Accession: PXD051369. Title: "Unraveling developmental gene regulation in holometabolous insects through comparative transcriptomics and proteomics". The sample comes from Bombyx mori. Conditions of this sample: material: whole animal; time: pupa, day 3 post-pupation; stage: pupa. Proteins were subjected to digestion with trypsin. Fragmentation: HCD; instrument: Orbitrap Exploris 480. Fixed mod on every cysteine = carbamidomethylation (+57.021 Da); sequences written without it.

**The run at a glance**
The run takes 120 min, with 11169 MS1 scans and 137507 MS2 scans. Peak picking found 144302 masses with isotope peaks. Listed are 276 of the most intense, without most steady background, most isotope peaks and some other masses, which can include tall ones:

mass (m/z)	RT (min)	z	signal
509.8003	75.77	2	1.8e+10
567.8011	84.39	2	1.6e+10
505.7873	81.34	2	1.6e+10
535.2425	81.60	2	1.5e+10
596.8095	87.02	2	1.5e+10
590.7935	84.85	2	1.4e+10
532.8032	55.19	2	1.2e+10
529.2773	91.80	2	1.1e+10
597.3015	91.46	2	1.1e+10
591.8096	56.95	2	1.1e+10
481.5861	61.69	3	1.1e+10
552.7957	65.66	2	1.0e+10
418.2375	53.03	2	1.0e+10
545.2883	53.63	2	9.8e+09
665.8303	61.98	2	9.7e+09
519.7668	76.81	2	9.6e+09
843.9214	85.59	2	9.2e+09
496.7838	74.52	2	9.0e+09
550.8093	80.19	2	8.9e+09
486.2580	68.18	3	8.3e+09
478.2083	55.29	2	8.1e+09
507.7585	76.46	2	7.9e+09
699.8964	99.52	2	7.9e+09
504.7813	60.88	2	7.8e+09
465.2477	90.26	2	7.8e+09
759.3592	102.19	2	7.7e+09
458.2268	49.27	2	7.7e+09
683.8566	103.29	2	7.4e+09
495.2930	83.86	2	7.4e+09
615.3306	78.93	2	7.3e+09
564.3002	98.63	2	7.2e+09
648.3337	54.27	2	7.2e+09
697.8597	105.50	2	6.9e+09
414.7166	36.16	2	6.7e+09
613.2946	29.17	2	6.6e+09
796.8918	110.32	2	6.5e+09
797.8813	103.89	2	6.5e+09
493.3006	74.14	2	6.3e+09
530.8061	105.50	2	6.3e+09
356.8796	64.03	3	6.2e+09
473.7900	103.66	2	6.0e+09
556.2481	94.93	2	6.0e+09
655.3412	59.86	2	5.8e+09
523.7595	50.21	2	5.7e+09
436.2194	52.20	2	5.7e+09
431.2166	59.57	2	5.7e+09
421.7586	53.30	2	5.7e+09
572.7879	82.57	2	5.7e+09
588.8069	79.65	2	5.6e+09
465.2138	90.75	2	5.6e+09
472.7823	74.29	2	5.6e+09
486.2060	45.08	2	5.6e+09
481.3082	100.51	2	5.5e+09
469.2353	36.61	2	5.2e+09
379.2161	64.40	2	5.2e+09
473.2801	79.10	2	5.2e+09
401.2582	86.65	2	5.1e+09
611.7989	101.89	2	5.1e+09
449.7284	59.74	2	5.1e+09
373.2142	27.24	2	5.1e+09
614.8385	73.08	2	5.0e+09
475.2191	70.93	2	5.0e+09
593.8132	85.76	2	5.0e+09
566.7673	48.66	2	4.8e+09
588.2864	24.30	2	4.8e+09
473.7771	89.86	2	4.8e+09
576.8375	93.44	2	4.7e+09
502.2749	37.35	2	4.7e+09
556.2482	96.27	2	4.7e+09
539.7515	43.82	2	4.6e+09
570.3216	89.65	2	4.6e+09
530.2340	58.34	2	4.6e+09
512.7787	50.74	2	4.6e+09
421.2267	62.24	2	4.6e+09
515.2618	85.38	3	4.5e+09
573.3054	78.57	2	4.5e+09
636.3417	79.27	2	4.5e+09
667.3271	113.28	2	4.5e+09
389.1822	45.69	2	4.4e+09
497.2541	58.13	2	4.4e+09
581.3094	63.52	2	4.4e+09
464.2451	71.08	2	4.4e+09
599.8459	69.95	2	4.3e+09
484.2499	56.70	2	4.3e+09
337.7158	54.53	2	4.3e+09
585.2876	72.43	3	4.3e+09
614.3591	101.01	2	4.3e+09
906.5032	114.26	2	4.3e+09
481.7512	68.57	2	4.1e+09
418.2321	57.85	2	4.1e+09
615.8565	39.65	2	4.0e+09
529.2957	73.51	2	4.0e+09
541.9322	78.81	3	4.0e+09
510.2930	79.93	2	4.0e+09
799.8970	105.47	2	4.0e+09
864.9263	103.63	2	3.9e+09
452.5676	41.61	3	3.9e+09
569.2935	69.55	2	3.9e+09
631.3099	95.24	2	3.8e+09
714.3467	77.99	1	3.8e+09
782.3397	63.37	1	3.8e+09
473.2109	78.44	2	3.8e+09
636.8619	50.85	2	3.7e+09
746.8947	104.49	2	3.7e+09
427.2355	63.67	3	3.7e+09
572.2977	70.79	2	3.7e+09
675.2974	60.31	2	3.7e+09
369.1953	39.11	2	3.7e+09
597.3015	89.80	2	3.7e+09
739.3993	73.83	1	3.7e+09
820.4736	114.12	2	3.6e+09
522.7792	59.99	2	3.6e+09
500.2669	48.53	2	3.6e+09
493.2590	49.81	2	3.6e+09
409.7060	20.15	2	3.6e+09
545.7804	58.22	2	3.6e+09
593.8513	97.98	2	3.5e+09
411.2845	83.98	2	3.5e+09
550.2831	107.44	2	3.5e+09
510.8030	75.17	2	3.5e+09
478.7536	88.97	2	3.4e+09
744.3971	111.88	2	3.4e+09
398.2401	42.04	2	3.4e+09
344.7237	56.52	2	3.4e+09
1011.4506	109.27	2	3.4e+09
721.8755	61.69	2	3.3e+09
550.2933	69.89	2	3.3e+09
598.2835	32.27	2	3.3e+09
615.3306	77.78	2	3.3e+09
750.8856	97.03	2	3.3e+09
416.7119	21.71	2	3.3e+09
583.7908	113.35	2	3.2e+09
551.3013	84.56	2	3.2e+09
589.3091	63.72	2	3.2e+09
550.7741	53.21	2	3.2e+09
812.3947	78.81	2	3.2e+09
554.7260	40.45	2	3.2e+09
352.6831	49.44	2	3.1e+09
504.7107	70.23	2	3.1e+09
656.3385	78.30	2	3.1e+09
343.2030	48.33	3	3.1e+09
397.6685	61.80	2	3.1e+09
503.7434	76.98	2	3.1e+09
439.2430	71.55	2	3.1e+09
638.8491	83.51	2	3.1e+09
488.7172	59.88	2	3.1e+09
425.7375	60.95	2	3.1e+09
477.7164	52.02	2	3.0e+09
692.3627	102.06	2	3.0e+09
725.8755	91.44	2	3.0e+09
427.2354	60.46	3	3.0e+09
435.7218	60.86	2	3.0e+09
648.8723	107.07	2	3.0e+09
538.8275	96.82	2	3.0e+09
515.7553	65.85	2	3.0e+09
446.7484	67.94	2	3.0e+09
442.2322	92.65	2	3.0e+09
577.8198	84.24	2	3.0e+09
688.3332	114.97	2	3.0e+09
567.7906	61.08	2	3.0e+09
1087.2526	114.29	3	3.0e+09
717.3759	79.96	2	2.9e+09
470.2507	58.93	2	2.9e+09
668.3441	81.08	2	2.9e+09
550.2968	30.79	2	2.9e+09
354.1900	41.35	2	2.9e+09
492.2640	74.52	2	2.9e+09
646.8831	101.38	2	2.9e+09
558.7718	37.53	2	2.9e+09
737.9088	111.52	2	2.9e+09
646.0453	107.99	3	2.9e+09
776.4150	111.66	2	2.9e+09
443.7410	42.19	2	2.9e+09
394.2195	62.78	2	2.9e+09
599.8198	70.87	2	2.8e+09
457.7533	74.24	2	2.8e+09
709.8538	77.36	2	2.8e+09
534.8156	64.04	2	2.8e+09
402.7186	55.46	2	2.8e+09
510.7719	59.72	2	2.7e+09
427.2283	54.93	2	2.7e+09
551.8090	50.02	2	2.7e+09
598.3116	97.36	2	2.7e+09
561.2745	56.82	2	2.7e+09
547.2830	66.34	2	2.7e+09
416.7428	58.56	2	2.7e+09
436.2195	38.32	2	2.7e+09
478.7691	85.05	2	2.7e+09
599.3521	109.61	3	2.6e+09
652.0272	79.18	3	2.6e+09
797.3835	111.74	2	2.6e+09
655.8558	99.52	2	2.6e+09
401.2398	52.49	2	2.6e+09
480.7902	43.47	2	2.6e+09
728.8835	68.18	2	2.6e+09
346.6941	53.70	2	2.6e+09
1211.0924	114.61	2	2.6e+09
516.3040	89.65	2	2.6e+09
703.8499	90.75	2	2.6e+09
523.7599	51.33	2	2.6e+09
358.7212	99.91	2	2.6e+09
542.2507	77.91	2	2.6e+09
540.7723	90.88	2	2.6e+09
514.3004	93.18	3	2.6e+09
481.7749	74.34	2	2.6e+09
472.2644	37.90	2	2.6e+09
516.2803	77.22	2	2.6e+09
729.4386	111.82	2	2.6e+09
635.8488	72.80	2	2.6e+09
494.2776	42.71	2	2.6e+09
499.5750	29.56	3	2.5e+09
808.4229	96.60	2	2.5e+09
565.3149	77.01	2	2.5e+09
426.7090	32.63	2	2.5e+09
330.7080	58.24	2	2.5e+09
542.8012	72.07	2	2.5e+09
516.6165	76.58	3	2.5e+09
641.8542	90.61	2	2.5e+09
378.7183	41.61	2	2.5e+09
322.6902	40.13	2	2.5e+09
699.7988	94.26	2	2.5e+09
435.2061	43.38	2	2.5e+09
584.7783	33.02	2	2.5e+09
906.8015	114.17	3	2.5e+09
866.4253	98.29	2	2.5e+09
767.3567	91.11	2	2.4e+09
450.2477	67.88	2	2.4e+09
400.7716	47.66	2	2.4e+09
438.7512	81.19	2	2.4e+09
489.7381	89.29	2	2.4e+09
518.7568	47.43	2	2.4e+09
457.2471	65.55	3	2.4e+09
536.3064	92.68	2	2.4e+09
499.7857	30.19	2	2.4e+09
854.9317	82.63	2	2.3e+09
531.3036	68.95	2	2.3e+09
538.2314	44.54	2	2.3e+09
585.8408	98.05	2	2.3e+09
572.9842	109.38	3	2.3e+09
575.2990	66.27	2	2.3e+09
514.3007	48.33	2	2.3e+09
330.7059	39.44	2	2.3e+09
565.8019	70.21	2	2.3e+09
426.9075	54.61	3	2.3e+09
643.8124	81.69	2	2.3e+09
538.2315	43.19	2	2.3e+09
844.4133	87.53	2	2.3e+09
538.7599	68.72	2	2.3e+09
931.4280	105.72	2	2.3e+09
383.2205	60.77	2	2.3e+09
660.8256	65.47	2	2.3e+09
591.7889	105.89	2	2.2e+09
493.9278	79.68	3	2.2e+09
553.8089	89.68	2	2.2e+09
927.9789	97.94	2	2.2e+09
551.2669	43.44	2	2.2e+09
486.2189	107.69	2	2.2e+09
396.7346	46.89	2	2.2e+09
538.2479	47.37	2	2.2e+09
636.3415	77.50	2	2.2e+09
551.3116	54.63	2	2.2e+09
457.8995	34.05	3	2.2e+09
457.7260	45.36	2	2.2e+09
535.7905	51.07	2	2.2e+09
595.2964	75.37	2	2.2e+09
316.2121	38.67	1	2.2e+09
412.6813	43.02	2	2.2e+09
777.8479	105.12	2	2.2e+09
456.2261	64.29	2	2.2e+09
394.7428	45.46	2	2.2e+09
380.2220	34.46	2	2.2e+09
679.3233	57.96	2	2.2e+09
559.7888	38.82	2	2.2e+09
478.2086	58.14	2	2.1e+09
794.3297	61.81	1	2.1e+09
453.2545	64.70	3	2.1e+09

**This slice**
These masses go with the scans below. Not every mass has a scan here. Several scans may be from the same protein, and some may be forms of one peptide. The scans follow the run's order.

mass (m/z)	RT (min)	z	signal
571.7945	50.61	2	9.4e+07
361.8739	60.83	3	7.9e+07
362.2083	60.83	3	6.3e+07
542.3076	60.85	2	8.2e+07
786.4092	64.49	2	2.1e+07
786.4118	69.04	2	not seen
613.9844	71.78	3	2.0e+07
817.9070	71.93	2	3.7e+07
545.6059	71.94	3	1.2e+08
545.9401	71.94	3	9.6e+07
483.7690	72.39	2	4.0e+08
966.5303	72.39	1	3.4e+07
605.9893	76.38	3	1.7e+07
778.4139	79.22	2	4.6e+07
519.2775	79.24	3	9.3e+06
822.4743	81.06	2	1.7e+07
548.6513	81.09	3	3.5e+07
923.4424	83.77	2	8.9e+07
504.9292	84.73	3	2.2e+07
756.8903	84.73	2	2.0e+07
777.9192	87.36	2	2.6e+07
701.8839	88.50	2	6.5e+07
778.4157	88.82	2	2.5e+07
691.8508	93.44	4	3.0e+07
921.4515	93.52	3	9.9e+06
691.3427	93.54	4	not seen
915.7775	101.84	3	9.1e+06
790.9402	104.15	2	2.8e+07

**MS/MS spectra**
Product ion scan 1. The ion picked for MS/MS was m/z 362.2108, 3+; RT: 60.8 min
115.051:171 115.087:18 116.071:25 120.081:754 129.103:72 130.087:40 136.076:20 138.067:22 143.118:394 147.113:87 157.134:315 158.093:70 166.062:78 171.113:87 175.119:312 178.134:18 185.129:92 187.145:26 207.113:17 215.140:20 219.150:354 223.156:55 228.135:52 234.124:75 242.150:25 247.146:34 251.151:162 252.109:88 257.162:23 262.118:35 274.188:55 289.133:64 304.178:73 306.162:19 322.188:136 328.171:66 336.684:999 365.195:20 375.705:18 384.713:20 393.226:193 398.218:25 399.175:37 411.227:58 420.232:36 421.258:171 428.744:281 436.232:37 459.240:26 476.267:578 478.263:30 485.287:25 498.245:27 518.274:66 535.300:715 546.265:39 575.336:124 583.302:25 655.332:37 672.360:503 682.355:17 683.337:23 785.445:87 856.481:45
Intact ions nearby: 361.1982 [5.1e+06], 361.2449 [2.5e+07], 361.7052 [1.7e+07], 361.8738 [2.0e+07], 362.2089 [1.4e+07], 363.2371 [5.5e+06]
Annotation: y(1) +R 175.119 | y(2) +V 274.188 | y(3) +F 421.258 | y(4) +N 535.300 | y(5) +H 672.360 | y(5)(2+) 336.684 | y(6) +L 785.445 | y(6)(2+) 393.226 | y(7) +A 856.481 | y(7)(2+) 428.744 | y(8)(2+) +L 485.287 | b(2) +GG 115.051 | b(3) +L 228.135 | y(1)-17 158.093 | y(2)-17 257.162 | y(4)-17 518.274 | y(5)-17 655.332 | y(5)-17(2+) 328.171 | y(6)-17(2+) 384.713 | y(7)-17(2+) 420.232 | internal GL-28 143.118 | internal LA-28 157.134 | internal GL 171.113 | internal LA 185.129 | internal FV-28 219.150 | internal LH-28 223.156 | internal NF-28 234.124 | internal GLA 242.150 | internal FV 247.146 | internal LH 251.151 | internal HN 252.109 | internal NF 262.118 | internal ALH 322.188 | internal LHN 365.195 | internal ALHN 436.232 | internal HNFV 498.245 | imm. F 120.081
Hits:
  GGLALHNFVR selected as M+1 - 90%

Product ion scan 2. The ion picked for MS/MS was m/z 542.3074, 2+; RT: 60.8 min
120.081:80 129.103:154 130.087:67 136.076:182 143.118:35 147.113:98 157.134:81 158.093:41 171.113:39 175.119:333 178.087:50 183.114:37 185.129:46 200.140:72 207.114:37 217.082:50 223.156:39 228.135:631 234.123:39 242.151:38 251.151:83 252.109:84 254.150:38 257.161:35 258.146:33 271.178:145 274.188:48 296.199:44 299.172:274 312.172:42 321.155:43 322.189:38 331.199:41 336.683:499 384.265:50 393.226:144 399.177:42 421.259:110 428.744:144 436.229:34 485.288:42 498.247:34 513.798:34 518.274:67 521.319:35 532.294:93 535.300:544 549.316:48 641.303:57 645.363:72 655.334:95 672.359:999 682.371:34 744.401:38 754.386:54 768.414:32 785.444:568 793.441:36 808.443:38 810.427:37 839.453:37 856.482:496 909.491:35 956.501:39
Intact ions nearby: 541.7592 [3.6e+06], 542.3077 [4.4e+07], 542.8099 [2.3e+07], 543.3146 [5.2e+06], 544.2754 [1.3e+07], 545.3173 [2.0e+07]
Annotation: y(1) +R 175.119 | y(2) +V 274.188 | y(3) +F 421.259 | y(4) +N 535.300 | y(5) +H 672.359 | y(5)(2+) 336.683 | y(6) +L 785.444 | y(6)(2+) 393.226 | y(7) +A 856.482 | y(7)(2+) 428.744 | y(8)(2+) +L 485.288 | y(9)(2+) +G 513.798 | b(3) +GGL 228.135 | b(4) +A 299.172 | b(6) +LH 549.316 | b(8) +NF 810.427 | b(9) +V 909.491 | y(1)-17 158.093 | y(2)-17 257.161 | y(4)-17 518.274 | y(5)-17 655.334 | y(6)-17 768.414 | y(7)-17 839.453 | a(3) 200.140 | a(4) 271.178 | a(6) 521.319 | internal GL-28 143.118 | internal LA-28 157.134 | internal GL 171.113 | internal LA 185.129 | internal LH-28 223.156 | internal GLA 242.151 | internal LH 251.151 | internal HN 252.109 | internal ALH 322.189 | internal HNF 399.177 | internal ALHN 436.229 | internal HNFV 498.247 | imm. F 120.081
Hits:
  GGLALHNFVR - 99%

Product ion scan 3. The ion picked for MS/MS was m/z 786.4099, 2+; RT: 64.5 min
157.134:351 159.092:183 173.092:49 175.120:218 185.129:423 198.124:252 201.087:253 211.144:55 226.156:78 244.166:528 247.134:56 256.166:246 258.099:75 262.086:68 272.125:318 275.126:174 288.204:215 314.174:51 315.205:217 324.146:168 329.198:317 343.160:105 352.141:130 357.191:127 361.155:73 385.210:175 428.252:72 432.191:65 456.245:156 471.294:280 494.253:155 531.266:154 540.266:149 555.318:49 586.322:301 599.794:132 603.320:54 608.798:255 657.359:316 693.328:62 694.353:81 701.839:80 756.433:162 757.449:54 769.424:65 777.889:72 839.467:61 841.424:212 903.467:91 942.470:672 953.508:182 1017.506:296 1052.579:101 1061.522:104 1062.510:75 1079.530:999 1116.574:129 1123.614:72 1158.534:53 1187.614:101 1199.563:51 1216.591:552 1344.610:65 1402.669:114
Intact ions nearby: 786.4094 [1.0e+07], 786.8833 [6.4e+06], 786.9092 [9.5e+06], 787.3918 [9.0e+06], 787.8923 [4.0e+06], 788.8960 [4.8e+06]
Annotation: y(2) +PK 244.166 | y(3) +A 315.205 | y(5) +GV 471.294 | y(6) +N(deam) 586.322 | y(7) +A 657.359 | y(8) +V 756.433 | y(9) +M(ox) 903.467 | y(10) +N 1017.506 | y(11) +V 1116.574 | y(12) +A 1187.614 | y(14)(2+) +AE 694.353 | b(2) +AL 185.129 | b(3) +A 256.166 | b(4) +E 385.210 | b(5) +A 456.245 | b(6) +V 555.318 | y(2)-18 226.156 | y(9)-64 839.467 | y(10)-64 953.508 | y(11)-64 1052.579 | y(12)-64 1123.614 | a(2) 157.134 | a(5) 428.252 | internal AEA 272.125 | internal LAE 314.174 | internal VAN(deam)G 343.160 | internal VNM(ox) 361.155 | internal AVNM(ox) 432.191
Hits:
  ALAEAVNM(ox)VAN(deam)GVAPK - 99%

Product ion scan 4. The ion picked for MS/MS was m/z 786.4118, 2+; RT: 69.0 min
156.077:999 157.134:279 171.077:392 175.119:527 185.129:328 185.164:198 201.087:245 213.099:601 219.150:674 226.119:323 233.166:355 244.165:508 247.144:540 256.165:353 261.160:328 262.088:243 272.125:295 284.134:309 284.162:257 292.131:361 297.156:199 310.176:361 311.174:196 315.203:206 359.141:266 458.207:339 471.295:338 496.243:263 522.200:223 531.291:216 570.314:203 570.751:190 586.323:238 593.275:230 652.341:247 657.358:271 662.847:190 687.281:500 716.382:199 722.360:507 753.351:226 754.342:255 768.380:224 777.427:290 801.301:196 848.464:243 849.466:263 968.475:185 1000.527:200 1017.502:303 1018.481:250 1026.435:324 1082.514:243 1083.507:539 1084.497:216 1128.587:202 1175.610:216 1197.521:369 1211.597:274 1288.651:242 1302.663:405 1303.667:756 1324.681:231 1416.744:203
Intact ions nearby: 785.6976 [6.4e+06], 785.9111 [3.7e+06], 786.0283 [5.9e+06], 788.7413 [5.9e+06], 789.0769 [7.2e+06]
Same precursor as scan 3, but 5 min later. The peaks in common include that scan's b(2), b(3), y(2), y(3), y(5), y(6), y(7) and y(10).
Annotation: y(2) +PK 244.165 | y(3) +A 315.203 | y(5) +GV 471.295 | y(6) +N(deam) 586.323 | y(7) +A 657.358 | y(10) +NM(ox)V 1017.502 | b(2) +AL 185.129 | b(3) +A 256.165 | b(7)-17 652.341 | b(10)-18 968.475 | b(11)-18 1083.507 | b(11)-17 1084.497 | a(2) 157.134
Hits:
  ALAEAVNM(ox)VAN(deam)GVAPK - 99%

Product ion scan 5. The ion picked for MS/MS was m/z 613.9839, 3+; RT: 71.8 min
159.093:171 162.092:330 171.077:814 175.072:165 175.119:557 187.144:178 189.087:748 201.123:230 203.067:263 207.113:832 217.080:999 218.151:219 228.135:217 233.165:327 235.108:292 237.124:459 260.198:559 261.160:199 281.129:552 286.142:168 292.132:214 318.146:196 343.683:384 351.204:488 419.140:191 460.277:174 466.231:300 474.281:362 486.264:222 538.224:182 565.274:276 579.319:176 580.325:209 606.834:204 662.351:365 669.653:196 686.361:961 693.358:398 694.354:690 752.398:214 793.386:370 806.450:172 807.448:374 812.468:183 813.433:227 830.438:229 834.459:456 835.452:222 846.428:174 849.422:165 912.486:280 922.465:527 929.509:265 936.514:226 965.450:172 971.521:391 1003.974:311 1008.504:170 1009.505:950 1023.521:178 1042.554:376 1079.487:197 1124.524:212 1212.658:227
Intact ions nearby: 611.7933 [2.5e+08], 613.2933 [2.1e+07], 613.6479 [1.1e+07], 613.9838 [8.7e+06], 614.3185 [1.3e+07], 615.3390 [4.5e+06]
Annotation: y(2) +LK 260.198 | y(4) +AE 460.277 | y(8) 834.459 | y(9) +H 971.521 | y(9)(2+) 486.264 | y(10) +A 1042.554 | y(12) +GL 1212.658 | y(12)(2+) 606.834 | y(14)(2+) +YQ 752.398 | y(16)(2+) +ST 846.428 | b(2) +FS 235.108 | y(13)-17(2+) 662.351 | b(3)-18 318.146 | a(2) 207.113
Hits:
  FSTYQGLAHSSSIAELK selected as M+1 - 90%

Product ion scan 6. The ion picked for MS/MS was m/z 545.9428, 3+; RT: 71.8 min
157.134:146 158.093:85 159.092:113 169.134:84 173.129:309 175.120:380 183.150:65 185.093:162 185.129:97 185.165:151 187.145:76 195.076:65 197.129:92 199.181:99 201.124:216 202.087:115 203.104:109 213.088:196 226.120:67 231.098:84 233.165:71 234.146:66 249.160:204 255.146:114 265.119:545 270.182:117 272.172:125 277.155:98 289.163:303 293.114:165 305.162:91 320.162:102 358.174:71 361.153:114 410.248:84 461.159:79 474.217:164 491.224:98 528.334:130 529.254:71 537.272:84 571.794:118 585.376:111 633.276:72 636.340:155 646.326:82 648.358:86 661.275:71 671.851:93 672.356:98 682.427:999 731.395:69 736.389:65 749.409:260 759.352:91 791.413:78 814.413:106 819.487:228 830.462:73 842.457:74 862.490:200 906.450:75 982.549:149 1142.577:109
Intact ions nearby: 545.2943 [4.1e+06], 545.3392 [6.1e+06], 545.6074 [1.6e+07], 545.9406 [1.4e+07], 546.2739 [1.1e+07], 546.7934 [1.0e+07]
Annotation: y(1) +R 175.120 | y(2) +P 272.172 | y(5) +SIL 585.376 | y(6) +P 682.427 | y(7) +H 819.487 | y(7)(2+) 410.248 | y(8) +Y 982.549 | y(9) +C 1142.577 | y(9)(2+) 571.794 | y(11)(2+) +SI 671.851 | b(2) +YE 293.114 | y(1)-17 158.093 | y(2)-17 255.146 | a(2) 265.119 | internal SIC 361.153 | internal CYH 461.159 | y(11)(2+) iso1 672.356
Hits:
  YESICYHPSILPR selected as M+1 - 99%

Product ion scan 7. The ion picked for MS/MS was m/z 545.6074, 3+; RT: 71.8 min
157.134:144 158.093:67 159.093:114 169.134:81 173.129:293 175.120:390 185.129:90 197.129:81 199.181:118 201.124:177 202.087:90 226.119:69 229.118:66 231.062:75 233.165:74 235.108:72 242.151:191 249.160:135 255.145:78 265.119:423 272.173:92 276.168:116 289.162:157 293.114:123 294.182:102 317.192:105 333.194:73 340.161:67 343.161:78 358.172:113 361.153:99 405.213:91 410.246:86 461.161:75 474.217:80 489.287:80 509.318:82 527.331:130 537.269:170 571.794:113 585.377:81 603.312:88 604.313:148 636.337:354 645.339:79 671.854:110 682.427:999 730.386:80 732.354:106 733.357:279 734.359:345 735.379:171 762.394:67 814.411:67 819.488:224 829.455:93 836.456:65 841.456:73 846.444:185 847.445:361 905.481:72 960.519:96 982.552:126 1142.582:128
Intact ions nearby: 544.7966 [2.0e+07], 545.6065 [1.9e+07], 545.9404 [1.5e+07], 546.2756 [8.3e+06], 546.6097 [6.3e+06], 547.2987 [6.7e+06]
Annotation: y(1) +R 175.120 | y(2) +P 272.173 | y(5) +SIL 585.377 | y(6) +P 682.427 | y(7) +H 819.488 | y(7)(2+) 410.246 | y(8) +Y 982.552 | y(9) +C 1142.582 | y(9)(2+) 571.794 | y(11)(2+) +SI 671.854 | b(2) +YE 293.114 | y(1)-17 158.093 | y(2)-17 255.145 | a(2) 265.119 | internal SIC 361.153 | internal CYH 461.161
Hits:
  YESICYHPSILPR - 99%

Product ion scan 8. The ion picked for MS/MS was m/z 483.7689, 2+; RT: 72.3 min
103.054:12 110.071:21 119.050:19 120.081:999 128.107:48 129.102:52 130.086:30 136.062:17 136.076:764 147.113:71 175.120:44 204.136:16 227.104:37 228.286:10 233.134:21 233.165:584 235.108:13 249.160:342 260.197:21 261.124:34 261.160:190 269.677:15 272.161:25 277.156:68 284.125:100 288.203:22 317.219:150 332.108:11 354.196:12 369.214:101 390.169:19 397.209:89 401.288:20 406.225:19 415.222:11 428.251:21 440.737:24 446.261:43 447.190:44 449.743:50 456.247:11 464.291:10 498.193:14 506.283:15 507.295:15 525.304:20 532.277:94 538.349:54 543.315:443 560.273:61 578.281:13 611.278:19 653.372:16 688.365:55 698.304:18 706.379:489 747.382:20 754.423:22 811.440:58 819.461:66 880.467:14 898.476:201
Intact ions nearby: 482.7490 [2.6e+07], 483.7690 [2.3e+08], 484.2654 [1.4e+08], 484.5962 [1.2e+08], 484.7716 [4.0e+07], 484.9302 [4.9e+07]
Annotation: y(1) +K 147.113 | y(2) +I 260.197 | y(3) +G 317.219 | y(4) +E 446.261 | y(5) +P 543.315 | y(5)(2+) 272.161 | y(6) +Y 706.379 | y(7) +L 819.461 | b(2) +FL 261.160 | y(1)-18 129.102 | y(1)-17 130.086 | y(4)-18 428.251 | y(5)-18 525.304 | y(6)-18 688.365 | a(2) 233.165 | internal PE 227.104 | internal YP 261.124 | internal PEG 284.125 | internal YPE 390.169 | internal PEGI 397.209 | internal YPEG 447.190 | imm. F 120.081 | imm. Y 136.076
Hits:
  FLYPEGIK - 99%
Probably mixed in: YIYLSGTDHIIR, 3+, precursor 484.26. Ions: y(1) 175.120 | b(2) 277.156 | y(2) 288.203 | y(3) 401.288 | y(4) 538.349 | y(5) 653.372 | y(6) 754.423 | y(7) 811.440 | y(8) 898.476

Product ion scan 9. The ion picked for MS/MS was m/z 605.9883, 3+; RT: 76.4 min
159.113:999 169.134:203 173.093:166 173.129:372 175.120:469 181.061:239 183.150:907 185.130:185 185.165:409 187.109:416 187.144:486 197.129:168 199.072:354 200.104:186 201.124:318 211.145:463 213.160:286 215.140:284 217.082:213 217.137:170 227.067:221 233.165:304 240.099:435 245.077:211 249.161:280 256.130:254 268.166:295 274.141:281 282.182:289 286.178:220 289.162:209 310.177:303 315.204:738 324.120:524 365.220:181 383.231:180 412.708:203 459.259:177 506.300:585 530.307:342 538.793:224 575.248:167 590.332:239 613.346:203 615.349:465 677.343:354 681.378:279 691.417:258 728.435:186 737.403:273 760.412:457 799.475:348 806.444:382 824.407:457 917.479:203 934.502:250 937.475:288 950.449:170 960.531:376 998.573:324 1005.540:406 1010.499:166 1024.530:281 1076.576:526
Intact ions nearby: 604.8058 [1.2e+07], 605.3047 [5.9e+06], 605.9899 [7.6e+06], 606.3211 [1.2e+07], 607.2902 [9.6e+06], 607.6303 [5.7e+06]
Annotation: y(2) +YK 310.177 | y(4) +PV 506.300 | y(6) +GK 691.417 | y(7) +N(deam) 806.444 | y(8) +Q 934.502 | y(9) +A 1005.540 | y(10) +A 1076.576 | y(10)(2+) 538.793 | y(13)(2+) +ATI 681.378 | b(2) +ED 245.077 | y(8)-17 917.479 | b(2)-18 227.067 | b(3)-18 324.120 | a(2) 217.082 | internal LAT-18 268.166 | internal PLA 282.182 | internal LAT 286.178 | internal PLAT 383.231
Hits:
  EDPLATIAAQN(deam)GKPVYK - 99%

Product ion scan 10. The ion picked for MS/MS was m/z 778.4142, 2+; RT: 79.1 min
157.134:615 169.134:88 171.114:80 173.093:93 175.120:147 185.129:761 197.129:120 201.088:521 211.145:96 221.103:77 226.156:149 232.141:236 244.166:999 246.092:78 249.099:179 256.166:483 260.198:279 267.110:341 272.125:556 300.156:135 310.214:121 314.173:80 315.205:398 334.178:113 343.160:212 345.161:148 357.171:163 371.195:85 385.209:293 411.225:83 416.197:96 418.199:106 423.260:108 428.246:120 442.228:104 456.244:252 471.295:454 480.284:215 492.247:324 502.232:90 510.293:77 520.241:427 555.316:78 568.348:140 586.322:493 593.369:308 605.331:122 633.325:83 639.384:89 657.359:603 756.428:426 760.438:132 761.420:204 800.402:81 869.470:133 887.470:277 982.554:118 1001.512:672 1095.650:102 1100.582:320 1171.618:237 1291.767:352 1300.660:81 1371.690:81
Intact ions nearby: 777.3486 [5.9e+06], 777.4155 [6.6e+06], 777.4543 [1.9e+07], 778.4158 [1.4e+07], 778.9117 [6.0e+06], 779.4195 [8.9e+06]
Relative to scan 3, this peptide measures about 15.99 Da lighter. The peaks in common include scan 3's b(5), b(6), y(2), y(3), y(5), y(6), y(7) and y(8). Shifted by that mass: that scan's y(9) to 887.470, y(10) to 1001.512, y(11) to 1100.582, y(12) to 1171.618.
Annotation: y(2) +PK 244.166 | y(3) +A 315.205 | y(5) +GV 471.295 | y(6) +N(deam) 586.322 | y(7) +A 657.359 | y(8) +V 756.428 | y(9) +M 887.470 | y(10) +N 1001.512 | y(11) +V 1100.582 | y(12) +A 1171.618 | y(13) +E 1300.660 | y(14) +A 1371.690 | b(2) +AL 185.129 | b(3) +A 256.166 | b(4) +E 385.209 | b(5) +A 456.244 | b(6) +V 555.316 | b(8) +NM 800.402 | y(2)-18 226.156 | a(2) 157.134 | internal AV 171.114 | internal AE-28 173.093 | internal AE 201.088 | internal NM 246.092 | internal AEA 272.125 | internal EAV 300.156 | internal LAE 314.173 | internal VAN(deam)G 343.160 | internal VNM 345.161 | internal AEAV 371.195 | internal AVNM 416.197
Hits:
  ALAEAVNMVAN(deam)GVAPK - 99%

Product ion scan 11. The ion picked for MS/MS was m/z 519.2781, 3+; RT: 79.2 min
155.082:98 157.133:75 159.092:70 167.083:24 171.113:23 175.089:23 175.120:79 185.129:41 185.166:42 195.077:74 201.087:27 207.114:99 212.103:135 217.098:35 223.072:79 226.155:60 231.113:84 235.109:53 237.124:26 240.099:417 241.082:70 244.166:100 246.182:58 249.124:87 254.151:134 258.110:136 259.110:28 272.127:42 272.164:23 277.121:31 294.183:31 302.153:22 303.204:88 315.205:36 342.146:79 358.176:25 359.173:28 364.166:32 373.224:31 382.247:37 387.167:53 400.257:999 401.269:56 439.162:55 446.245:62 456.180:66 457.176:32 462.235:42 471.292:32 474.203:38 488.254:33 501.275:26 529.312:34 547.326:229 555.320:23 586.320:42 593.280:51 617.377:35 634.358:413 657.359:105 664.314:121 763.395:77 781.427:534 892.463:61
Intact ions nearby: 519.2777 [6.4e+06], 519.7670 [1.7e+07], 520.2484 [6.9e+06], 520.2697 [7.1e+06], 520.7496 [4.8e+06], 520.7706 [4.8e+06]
The same neutral mass as scan 10, at another charge and at about the same time. Shared peaks include that scan's b(2), b(6), y(2), y(3), y(5), y(6) and y(7).
Annotation: y(2) +PK 244.166 | y(3) +A 315.205 | y(5) +GV 471.292 | y(6) +N(deam) 586.320 | y(7) +A 657.359 | b(2) +AL 185.129 | b(6) 555.320 | y(2)-18 226.155 | a(2) 157.133
Hits:
  ALAEAVNMVAN(deam)GVAPK - 60%
  something unlisted - 40%

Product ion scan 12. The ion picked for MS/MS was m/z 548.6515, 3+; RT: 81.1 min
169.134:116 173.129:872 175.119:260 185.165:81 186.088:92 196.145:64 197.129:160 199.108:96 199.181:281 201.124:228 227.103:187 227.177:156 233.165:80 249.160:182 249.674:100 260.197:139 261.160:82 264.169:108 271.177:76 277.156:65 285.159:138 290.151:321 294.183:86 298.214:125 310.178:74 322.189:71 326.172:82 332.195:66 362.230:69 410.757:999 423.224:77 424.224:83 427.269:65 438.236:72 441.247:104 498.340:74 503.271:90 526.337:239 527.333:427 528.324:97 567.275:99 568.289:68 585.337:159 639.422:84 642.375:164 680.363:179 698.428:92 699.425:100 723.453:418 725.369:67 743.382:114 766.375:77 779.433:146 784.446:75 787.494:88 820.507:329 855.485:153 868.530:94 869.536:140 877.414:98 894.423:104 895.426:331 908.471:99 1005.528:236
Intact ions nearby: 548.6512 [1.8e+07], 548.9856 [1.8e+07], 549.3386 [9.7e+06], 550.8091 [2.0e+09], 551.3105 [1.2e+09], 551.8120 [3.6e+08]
Annotation: y(2) +YK 310.178 | y(3) +Q 438.236 | y(4) +E 567.275 | y(5) +L 680.363 | y(6) +V 779.433 | y(7) +E 908.471 | y(8) +P 1005.528 | y(8)(2+) 503.271 | b(4) 427.269 | b(5) +V 526.337 | b(6) +I 639.422 | a(5) 498.340
Hits:
  IKGQVIPEVLEQYK - 90%

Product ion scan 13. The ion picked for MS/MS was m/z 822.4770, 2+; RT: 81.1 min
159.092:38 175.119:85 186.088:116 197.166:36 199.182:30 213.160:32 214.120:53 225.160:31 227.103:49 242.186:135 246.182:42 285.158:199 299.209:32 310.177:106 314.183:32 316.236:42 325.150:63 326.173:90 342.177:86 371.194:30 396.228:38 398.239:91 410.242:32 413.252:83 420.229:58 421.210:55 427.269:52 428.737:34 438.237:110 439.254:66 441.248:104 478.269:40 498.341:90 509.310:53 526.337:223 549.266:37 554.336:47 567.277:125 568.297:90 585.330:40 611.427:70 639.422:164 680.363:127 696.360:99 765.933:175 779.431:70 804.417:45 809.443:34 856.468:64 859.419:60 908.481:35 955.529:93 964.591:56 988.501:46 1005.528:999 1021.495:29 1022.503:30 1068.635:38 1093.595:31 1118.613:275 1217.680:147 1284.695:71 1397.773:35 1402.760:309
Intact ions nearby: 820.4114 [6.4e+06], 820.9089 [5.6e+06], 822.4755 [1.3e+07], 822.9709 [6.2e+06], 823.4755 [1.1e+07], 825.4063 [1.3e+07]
The same neutral mass as scan 12, in a different charge state and at about the same time. The peaks in common include scan 12's b(6), y(2), y(3), y(4), y(5), y(6), y(7) and y(8).
Annotation: y(2) +YK 310.177 | y(3) +Q 438.237 | y(4) +E 567.277 | y(5) +L 680.363 | y(6) +V 779.431 | y(7) +E 908.481 | y(8) +P 1005.528 | y(9) +I 1118.613 | y(10) +V 1217.680 | y(12) +GQ 1402.760 | y(13)(2+) +K 765.933 | b(2) +IK 242.186 | b(3) +G 299.209 | b(4) +Q 427.269 | b(5) +V 526.337 | b(6) +I 639.422 | b(9) +PEV 964.591 | y(3)-18 420.229 | y(3)-17 421.210 | y(4)-18 549.266 | y(8)-17 988.501 | b(2)-17 225.160 | b(4)-17 410.242 | b(5)-17 509.310 | a(5) 498.341 | a(6) 611.427 | internal GQ 186.088 | internal VI 213.160 | internal PE 227.103 | internal GQV 285.158 | internal KGQ 314.183 | internal PEV 326.173 | internal LEQ 371.194 | internal GQVI 398.239 | internal KGQV 413.252 | internal VIPE 439.254 | internal PEVLE 568.297 | internal PEVLEQ 696.360
Hits:
  IKGQVIPEVLEQYK - 99%

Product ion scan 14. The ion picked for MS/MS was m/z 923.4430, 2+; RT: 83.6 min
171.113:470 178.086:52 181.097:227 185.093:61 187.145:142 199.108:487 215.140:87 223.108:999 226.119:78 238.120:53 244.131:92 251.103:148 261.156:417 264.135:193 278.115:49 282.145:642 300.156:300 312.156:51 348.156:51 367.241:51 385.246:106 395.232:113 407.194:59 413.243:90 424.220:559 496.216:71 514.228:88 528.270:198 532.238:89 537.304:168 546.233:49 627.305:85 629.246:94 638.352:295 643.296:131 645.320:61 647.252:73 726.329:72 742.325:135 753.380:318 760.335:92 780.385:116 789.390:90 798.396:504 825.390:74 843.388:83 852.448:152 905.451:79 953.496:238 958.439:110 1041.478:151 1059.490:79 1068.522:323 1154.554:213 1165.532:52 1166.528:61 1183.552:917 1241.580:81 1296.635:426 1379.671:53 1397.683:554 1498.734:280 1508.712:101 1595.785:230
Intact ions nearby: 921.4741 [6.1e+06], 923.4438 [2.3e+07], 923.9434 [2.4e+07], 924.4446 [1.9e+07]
Annotation: y(2) +NK 261.156 | y(3) +Y 424.220 | y(4) +I 537.304 | y(5) +T 638.352 | y(6) +D 753.380 | y(7) +V 852.448 | y(8) +T 953.496 | y(9) +D 1068.522 | y(10) +D 1183.552 | y(11) +I 1296.635 | y(12) +T 1397.683 | y(13) +T 1498.734 | y(14) +P 1595.785 | y(14)(2+) 798.396 | b(2) +SY 251.103 | b(3) +P 348.156 | y(2)-17 244.131 | y(3)-17 407.194 | y(10)-18 1165.532 | y(10)-17 1166.528 | y(12)-18 1379.671 | y(14)-18(2+) 789.390 | b(5)-18 532.238 | b(6)-18 645.320 | a(2) 223.108 | internal PT-28 171.113 | internal PT-18 181.097 | internal TI-28 187.145 | internal PT 199.108 | internal TI 215.140 | internal YN 278.115 | internal PTT-18 282.145 | internal PTT 300.156 | internal PTTI 413.243 | internal PTTID 528.270 | internal PTTIDD 643.296
Hits:
  SYPTTIDDTVDTIYNK - 99%

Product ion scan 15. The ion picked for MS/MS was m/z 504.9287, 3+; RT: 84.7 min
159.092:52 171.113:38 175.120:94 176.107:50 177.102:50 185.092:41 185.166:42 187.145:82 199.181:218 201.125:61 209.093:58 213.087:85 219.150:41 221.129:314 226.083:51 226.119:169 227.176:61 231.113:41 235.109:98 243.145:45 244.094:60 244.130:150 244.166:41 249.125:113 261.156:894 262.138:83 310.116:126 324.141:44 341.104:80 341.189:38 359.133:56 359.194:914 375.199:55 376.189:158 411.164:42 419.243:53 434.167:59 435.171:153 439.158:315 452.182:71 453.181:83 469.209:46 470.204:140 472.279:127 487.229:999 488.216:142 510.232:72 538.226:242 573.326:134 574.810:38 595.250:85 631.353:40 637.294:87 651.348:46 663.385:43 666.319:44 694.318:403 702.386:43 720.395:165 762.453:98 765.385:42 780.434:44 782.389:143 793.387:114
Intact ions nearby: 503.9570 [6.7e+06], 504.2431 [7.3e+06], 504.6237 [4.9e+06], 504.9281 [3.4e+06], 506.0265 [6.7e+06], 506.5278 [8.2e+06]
Annotation: y(2) +DK 262.138 | y(3) +P 359.194 | y(4) +I 472.279 | y(5) +T 573.326 | y(6) +F 720.395 | b(3) +DGH 310.116 | b(4) +E 439.158 | b(5) +V 538.226 | b(6) +V 637.294 | b(7) +G 694.318 | b(8) +V 793.387 | y(2)-18 244.130 | y(6)-18 702.386 | a(4) 411.164 | a(5) 510.232 | a(7) 666.319
Hits:
  DGHEVVGVFTIPDK - 99%

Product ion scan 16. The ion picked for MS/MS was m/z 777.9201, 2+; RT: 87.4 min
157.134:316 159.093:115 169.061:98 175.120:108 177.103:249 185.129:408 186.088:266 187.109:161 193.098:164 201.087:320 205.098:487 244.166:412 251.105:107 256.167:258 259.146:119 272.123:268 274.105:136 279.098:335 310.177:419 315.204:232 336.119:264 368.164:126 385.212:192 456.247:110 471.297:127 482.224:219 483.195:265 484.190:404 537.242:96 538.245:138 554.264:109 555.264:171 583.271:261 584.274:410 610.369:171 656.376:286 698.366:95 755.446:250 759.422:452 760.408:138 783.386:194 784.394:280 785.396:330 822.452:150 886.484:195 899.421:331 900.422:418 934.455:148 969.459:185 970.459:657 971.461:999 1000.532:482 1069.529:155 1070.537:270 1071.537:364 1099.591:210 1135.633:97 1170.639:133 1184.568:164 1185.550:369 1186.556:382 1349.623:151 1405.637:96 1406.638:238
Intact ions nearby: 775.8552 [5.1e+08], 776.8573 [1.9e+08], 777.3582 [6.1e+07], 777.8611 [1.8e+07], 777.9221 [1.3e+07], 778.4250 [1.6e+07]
Compared with scan 10, this peptide measures about 0.99 Da lighter. Shared peaks include that scan's b(2), b(3), b(4), b(5), y(2), y(3) and y(5). Moved by the same mass: that scan's y(7) to 656.376, y(8) to 755.446, y(9) to 886.484, y(10) to 1000.532, y(11) to 1099.591.
Annotation: y(2) +PK 244.166 | y(3) +A 315.204 | y(5) +GV 471.297 | y(7) +AN 656.376 | y(8) +V 755.446 | y(9) +M 886.484 | y(10) +N 1000.532 | y(11) +V 1099.591 | y(12) +A 1170.639 | b(2) +AL 185.129 | b(3) +A 256.167 | b(4) +E 385.212 | b(5) +A 456.247 | b(8)-17 783.386 | a(2) 157.134 | internal AEA 272.123
Hits:
  ALAEAVNMVANGVAPK - 99%

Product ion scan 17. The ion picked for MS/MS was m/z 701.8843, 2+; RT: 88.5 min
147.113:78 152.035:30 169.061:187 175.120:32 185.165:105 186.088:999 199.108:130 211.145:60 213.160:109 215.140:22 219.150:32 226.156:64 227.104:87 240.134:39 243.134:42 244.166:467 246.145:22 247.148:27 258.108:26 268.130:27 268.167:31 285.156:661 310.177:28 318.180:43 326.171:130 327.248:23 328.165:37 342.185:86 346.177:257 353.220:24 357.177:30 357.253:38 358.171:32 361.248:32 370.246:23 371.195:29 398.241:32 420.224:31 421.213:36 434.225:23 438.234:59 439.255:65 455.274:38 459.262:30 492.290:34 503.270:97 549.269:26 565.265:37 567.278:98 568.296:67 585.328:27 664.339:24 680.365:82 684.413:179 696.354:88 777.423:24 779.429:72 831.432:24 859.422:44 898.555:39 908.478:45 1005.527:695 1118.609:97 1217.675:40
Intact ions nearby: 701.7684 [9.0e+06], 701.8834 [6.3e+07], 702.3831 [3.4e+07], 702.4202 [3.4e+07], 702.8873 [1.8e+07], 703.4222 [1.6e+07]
Against scan 12, the neutral mass is about 241.18 Da lighter. Recurring here: scan 12's y(2), y(3), y(4), y(5), y(6), y(7), y(8) and y(8)(2+). Moved by the same mass: that scan's b(4) to 186.088 (b(2) here), b(5) to 285.156 (b(3) here), b(6) to 398.241 (b(4) here).
Annotation: y(1) +K 147.113 | y(2) +Y 310.177 | y(3) +Q 438.234 | y(4) +E 567.278 | y(5) +L 680.365 | y(6) +V 779.429 | y(7) +E 908.478 | y(8) +P 1005.527 | y(8)(2+) 503.270 | y(9) +I 1118.609 | y(10) +V 1217.675 | b(2) +GQ 186.088 | b(3) +V 285.156 | b(4) +I 398.241 | y(3)-18 420.224 | y(3)-17 421.213 | y(4)-18 549.269 | b(2)-17 169.061 | b(3)-17 268.130 | a(4) 370.246 | internal VI-28 185.165 | internal PE-28 199.108 | internal IP 211.145 | internal VI 213.160 | internal LE-28 215.140 | internal PE 227.104 | internal LE 243.134 | internal EQ 258.108 | internal PEV 326.171 | internal LEQ 371.195 | internal VIPE 439.255 | internal PEVLE 568.296 | internal PEVLEQ 696.354
Hits:
  GQVIPEVLEQYK - 99%

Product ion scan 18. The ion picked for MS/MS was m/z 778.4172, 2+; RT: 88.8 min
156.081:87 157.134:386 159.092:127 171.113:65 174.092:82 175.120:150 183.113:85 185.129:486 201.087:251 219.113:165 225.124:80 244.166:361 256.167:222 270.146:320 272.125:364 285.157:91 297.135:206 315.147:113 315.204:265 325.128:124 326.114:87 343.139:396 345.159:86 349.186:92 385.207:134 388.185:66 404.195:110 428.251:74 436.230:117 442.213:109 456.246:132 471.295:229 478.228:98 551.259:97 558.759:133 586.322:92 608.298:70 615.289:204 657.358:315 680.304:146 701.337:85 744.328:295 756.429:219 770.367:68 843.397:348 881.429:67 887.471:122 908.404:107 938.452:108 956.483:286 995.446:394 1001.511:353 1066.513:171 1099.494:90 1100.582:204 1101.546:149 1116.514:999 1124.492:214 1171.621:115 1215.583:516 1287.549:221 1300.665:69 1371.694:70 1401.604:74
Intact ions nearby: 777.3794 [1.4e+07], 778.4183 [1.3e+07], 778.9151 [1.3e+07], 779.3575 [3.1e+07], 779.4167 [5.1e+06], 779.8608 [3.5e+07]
Same precursor as scan 10, but 10 min later. The peaks in common include scan 10's y(7), y(8), y(9), y(10), y(11), y(12), y(13) and y(14).
Annotation: y(2) +PK 244.166 | y(3) +A 315.204 | y(5) +GV 471.295 | y(6) +N(deam) 586.322 | y(7) +A 657.358 | y(8) +V 756.429 | y(9) +M 887.471 | y(10) +N 1001.511 | y(11) +V 1100.582 | y(12) +A 1171.621 | y(13) +E 1300.665 | y(14) +A 1371.694 | b(2) +AL 185.129 | b(3) +A 256.167 | b(4) +E 385.207 | b(5) +A 456.246 | a(2) 157.134 | a(5) 428.251 | internal AEA 272.125 | internal AVN 285.157 | internal VNM 345.159
Hits:
  ALAEAVNMVAN(deam)GVAPK - 90%

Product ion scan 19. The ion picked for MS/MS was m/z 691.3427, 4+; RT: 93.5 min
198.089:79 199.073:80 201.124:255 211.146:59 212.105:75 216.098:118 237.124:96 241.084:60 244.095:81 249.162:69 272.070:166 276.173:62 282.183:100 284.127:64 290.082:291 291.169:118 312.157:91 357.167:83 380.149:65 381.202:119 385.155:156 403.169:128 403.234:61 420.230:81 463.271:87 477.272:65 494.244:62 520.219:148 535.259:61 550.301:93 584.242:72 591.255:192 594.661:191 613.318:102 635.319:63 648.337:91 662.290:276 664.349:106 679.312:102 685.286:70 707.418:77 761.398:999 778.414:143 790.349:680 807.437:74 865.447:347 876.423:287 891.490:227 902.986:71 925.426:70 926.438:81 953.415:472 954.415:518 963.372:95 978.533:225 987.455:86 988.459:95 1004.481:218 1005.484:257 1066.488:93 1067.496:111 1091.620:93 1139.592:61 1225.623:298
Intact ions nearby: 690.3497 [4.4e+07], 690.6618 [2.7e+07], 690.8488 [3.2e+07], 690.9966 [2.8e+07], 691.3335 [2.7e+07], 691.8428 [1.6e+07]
Annotation: y(3) +WSK 420.230 | y(4) +D 535.259 | y(5) +I 648.337 | y(10) 1225.623 | y(10)(2+) 613.318 | y(13)(2+) +LFK 807.437 | y(15)(2+) +PA 891.490 | y(15)(3+) 594.661 | b(2) +QS 216.098 | b(2)-18 198.089 | b(2)-17 199.073 | b(6)-18 584.242 | b(7)-18 685.286 | b(9)-18 963.372
Hits:
  QSEEGATYDPALFKPETHLIDWSK - 90%

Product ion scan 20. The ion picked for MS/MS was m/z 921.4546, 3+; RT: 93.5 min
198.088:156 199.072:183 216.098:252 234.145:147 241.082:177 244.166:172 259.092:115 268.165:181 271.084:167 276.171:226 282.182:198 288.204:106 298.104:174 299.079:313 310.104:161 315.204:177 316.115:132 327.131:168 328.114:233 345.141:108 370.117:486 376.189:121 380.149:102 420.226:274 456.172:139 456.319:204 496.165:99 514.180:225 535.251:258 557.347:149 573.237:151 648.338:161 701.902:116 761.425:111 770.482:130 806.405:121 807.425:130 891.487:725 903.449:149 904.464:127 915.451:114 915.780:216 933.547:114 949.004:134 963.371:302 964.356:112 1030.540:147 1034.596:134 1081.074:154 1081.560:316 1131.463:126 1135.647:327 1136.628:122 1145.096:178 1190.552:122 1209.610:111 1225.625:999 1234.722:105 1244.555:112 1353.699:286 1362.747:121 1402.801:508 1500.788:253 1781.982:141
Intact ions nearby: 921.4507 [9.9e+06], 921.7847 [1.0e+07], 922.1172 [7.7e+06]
Same neutral mass as scan 19, at another charge and at about the same time. Recurring here: that scan's b(2), y(3), y(4), y(5), y(10), y(13)(2+) and y(15)(2+).
Annotation: y(2) +SK 234.145 | y(3) +W 420.226 | y(4) +D 535.251 | y(5) +I 648.338 | y(6) +L 761.425 | y(10) 1225.625 | y(11) +K 1353.699 | y(12) +F 1500.788 | y(13)(2+) +L 807.425 | y(15) +PA 1781.982 | y(15)(2+) 891.487 | y(16)(2+) +D 949.004 | y(17)(2+) +Y 1030.540 | y(20)(2+) +GAT 1145.096 | y(21)(2+) +E 1209.610 | b(2) +QS 216.098 | b(3) +E 345.141 | b(2)-18 198.088 | b(2)-17 199.072 | b(3)-18 327.131 | b(3)-17 328.114 | b(4)-18 456.172 | b(5)-17 514.180 | b(9)-18 963.371 | b(9)-17 964.356 | b(11)-18 1131.463 | b(12)-18 1244.555 | prec-18(3+) 915.451 | prec-17(3+) 915.780 | internal EE-18 241.082 | internal EE 259.092 | internal FK 276.171 | internal PAL 282.182 | internal EEG-18 298.104 | internal EEG 316.115 | internal TYD 380.149 | internal PALFK 557.347
Hits:
  QSEEGATYDPALFKPETHLIDWSK - 90%

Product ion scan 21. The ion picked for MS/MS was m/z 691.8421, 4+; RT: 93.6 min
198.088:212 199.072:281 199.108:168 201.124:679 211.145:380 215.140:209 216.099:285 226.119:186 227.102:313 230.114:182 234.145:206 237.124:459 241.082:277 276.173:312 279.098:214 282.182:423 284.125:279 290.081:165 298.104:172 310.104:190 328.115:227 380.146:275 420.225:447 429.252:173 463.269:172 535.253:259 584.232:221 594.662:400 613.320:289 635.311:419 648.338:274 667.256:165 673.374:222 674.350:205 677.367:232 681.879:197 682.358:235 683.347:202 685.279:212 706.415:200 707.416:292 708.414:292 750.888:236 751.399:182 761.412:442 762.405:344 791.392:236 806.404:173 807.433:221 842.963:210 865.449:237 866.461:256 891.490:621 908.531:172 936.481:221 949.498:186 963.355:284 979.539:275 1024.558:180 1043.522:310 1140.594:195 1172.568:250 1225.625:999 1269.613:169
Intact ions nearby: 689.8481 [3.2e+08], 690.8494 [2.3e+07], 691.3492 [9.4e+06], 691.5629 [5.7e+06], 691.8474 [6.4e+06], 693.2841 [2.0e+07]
Annotation: y(2) +SK 234.145 | y(3) +W 420.225 | y(4) +D 535.253 | y(5) +I 648.338 | y(6) +L 761.412 | y(10) 1225.625 | y(10)(2+) 613.320 | y(11)(2+) +K 677.367 | y(12)(2+) +F 750.888 | y(13)(2+) +L 807.433 | y(14)(2+) +A 842.963 | y(15)(2+) +P 891.490 | y(15)(3+) 594.662 | b(2) +QS 216.099 | b(2)-18 198.088 | b(2)-17 199.072 | b(3)-17 328.115 | b(6)-18 584.232 | b(7)-18 685.279 | b(9)-18 963.355 | internal GAT 230.114 | internal PAL 282.182 | internal DPA 284.125 | internal TYD 380.146 | internal PALF 429.252
Hits:
  QSEEGATYDPALFKPETHLIDWSK selected as M+2 - 99%

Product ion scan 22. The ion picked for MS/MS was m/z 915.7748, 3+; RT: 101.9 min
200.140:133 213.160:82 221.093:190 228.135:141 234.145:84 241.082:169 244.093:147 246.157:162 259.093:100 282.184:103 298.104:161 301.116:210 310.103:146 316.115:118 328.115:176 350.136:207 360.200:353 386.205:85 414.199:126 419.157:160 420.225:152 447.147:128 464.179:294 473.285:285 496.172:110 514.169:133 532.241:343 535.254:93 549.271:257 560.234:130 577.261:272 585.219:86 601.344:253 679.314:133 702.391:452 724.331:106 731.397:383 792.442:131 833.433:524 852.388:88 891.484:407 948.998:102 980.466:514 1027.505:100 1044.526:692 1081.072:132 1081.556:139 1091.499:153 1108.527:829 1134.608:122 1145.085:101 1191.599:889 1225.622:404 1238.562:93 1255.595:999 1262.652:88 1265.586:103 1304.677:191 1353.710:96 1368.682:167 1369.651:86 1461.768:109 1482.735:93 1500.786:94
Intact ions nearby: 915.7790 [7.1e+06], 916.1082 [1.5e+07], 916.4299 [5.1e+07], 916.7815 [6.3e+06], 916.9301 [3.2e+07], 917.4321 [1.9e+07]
Against scan 19, this peptide measures about 17.04 Da lighter. Recurring here: scan 19's y(3), y(4), y(10) and y(15)(2+).
Annotation: y(2) +SK 234.145 | y(3) +W 420.225 | y(4) +D 535.254 | y(10) 1225.622 | y(11) +K 1353.710 | y(12) +F 1500.786 | y(15)(2+) +PAL 891.484 | y(16)(2+) +D 948.998 | y(20)(2+) 1145.085 | b(3) +(pyro)-QSE 328.115 | b(6) +EGA 585.219 | b(3)-18 310.103 | b(5)-18 496.172
Hits:
  (pyro)-QSEEGATYDPALFKPETHLIDWSK - 99%
Probably mixed in: YGENLFQM(ox)MTQLNAR, 2+, precursor 916.43. Ions: b(2) 221.093 | y(2) 246.157 | b(3) 350.136 | y(3) 360.200 | b(4) 464.179 | y(4) 473.285 | b(5) 577.261 | y(5) 601.344 | y(6) 702.391 | b(6) 724.331 | y(7) 833.433 | b(7) 852.388 | y(8) 980.466 | y(9) 1108.527 | y(10) 1255.595 | y(11) 1368.682

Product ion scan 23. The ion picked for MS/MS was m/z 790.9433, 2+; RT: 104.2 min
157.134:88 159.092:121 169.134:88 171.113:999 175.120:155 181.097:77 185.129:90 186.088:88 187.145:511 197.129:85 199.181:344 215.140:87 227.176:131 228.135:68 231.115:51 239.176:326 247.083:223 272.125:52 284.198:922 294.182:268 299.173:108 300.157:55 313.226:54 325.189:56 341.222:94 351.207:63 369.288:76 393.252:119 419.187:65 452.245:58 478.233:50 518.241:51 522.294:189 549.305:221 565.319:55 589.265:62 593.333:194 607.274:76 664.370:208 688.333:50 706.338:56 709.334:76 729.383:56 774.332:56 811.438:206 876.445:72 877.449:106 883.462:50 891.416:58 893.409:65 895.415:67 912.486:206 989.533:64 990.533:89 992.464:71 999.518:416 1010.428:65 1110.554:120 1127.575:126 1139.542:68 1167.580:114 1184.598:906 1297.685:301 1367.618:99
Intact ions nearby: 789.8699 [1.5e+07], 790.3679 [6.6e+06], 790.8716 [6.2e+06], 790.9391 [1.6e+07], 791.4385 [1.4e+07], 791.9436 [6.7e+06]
Annotation: y(2) +FK 294.182 | y(3) +V 393.252 | y(4) +E 522.294 | y(5) +A 593.333 | y(6) +A 664.370 | y(7) +F 811.438 | y(8) +T 912.486 | y(9) +S 999.518 | y(10) +Q 1127.575 | y(11) +G 1184.598 | y(12) +I 1297.685 | b(2) +VA 171.113 | b(3) +I 284.198 | y(10)-17 1110.554 | y(11)-17 1167.580 | internal AI-28 157.134 | internal AI 185.129 | internal GQ 186.088 | internal II-28 199.181 | internal II 227.176 | internal AAE 272.125 | internal IGQ 299.173 | internal AEV 300.157
Hits:
  VAIIGQSTFAAEVFK - 90%

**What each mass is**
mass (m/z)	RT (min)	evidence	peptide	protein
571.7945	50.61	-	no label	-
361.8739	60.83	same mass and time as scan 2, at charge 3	GGLALHNFVR	10-formyltetrahydrofolate dehydrogenase (A0A8R2M4A7)
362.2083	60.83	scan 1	GGLALHNFVR selected as M+1	10-formyltetrahydrofolate dehydrogenase (A0A8R2M4A7)
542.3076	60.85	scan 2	GGLALHNFVR	10-formyltetrahydrofolate dehydrogenase (A0A8R2M4A7)
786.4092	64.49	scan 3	ALAEAVNM(ox)VAN(deam)GVAPK	10-formyltetrahydrofolate dehydrogenase (A0A8R2M4A7)
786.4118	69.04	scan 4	ALAEAVNM(ox)VAN(deam)GVAPK	10-formyltetrahydrofolate dehydrogenase (A0A8R2M4A7)
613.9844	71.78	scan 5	FSTYQGLAHSSSIAELK selected as M+1	palmitoyl-protein hydrolase (Q2F5Q1)
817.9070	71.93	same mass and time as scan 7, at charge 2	YESICYHPSILPR	10-formyltetrahydrofolate dehydrogenase (A0A8R2M4A7)
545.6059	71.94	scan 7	YESICYHPSILPR	10-formyltetrahydrofolate dehydrogenase (A0A8R2M4A7)
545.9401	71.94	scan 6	YESICYHPSILPR selected as M+1	10-formyltetrahydrofolate dehydrogenase (A0A8R2M4A7)
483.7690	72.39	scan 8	FLYPEGIK	10-formyltetrahydrofolate dehydrogenase (A0A8R2M4A7)
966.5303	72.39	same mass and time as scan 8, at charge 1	FLYPEGIK	10-formyltetrahydrofolate dehydrogenase (A0A8R2M4A7)
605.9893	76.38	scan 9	EDPLATIAAQN(deam)GKPVYK	10-formyltetrahydrofolate dehydrogenase (A0A8R2M4A7)
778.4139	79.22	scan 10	ALAEAVNMVAN(deam)GVAPK	10-formyltetrahydrofolate dehydrogenase (A0A8R2M4A7)
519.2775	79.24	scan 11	ALAEAVNMVAN(deam)GVAPK (uncertain)	10-formyltetrahydrofolate dehydrogenase (A0A8R2M4A7), if the peptide is right
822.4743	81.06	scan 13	IKGQVIPEVLEQYK	10-formyltetrahydrofolate dehydrogenase (A0A8R2M4A7)
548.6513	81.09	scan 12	IKGQVIPEVLEQYK	10-formyltetrahydrofolate dehydrogenase (A0A8R2M4A7)
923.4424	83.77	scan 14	SYPTTIDDTVDTIYNK	10-formyltetrahydrofolate dehydrogenase (A0A8R2M4A7)
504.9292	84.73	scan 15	DGHEVVGVFTIPDK	10-formyltetrahydrofolate dehydrogenase (A0A8R2M4A7)
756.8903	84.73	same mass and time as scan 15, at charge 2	DGHEVVGVFTIPDK	10-formyltetrahydrofolate dehydrogenase (A0A8R2M4A7)
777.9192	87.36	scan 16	ALAEAVNMVANGVAPK	10-formyltetrahydrofolate dehydrogenase (A0A8R2M4A7)
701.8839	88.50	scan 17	GQVIPEVLEQYK	10-formyltetrahydrofolate dehydrogenase (A0A8R2M4A7)
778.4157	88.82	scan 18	ALAEAVNMVAN(deam)GVAPK	10-formyltetrahydrofolate dehydrogenase (A0A8R2M4A7)
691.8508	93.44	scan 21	QSEEGATYDPALFKPETHLIDWSK selected as M+2	10-formyltetrahydrofolate dehydrogenase (A0A8R2M4A7)
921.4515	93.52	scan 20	QSEEGATYDPALFKPETHLIDWSK	10-formyltetrahydrofolate dehydrogenase (A0A8R2M4A7)
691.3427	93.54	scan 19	QSEEGATYDPALFKPETHLIDWSK	10-formyltetrahydrofolate dehydrogenase (A0A8R2M4A7)
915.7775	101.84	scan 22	(pyro)-QSEEGATYDPALFKPETHLIDWSK	10-formyltetrahydrofolate dehydrogenase (A0A8R2M4A7)
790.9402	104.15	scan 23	VAIIGQSTFAAEVFK	10-formyltetrahydrofolate dehydrogenase (A0A8R2M4A7)

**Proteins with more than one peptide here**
- Scans 1, 2, 3, 4, 6, 7, 8, 9, 10, 12, 13, 14, 15, 16, 17, 18, 19, 20, 21, 22 and 23: 11 peptides of 10-formyltetrahydrofolate dehydrogenase (A0A8R2M4A7). These scans cover residues 17-31, 36-49, 53-69, 75-88, 114-126, 165-204 and 207-240 of its 926 residues. Scan 11 may belong here too.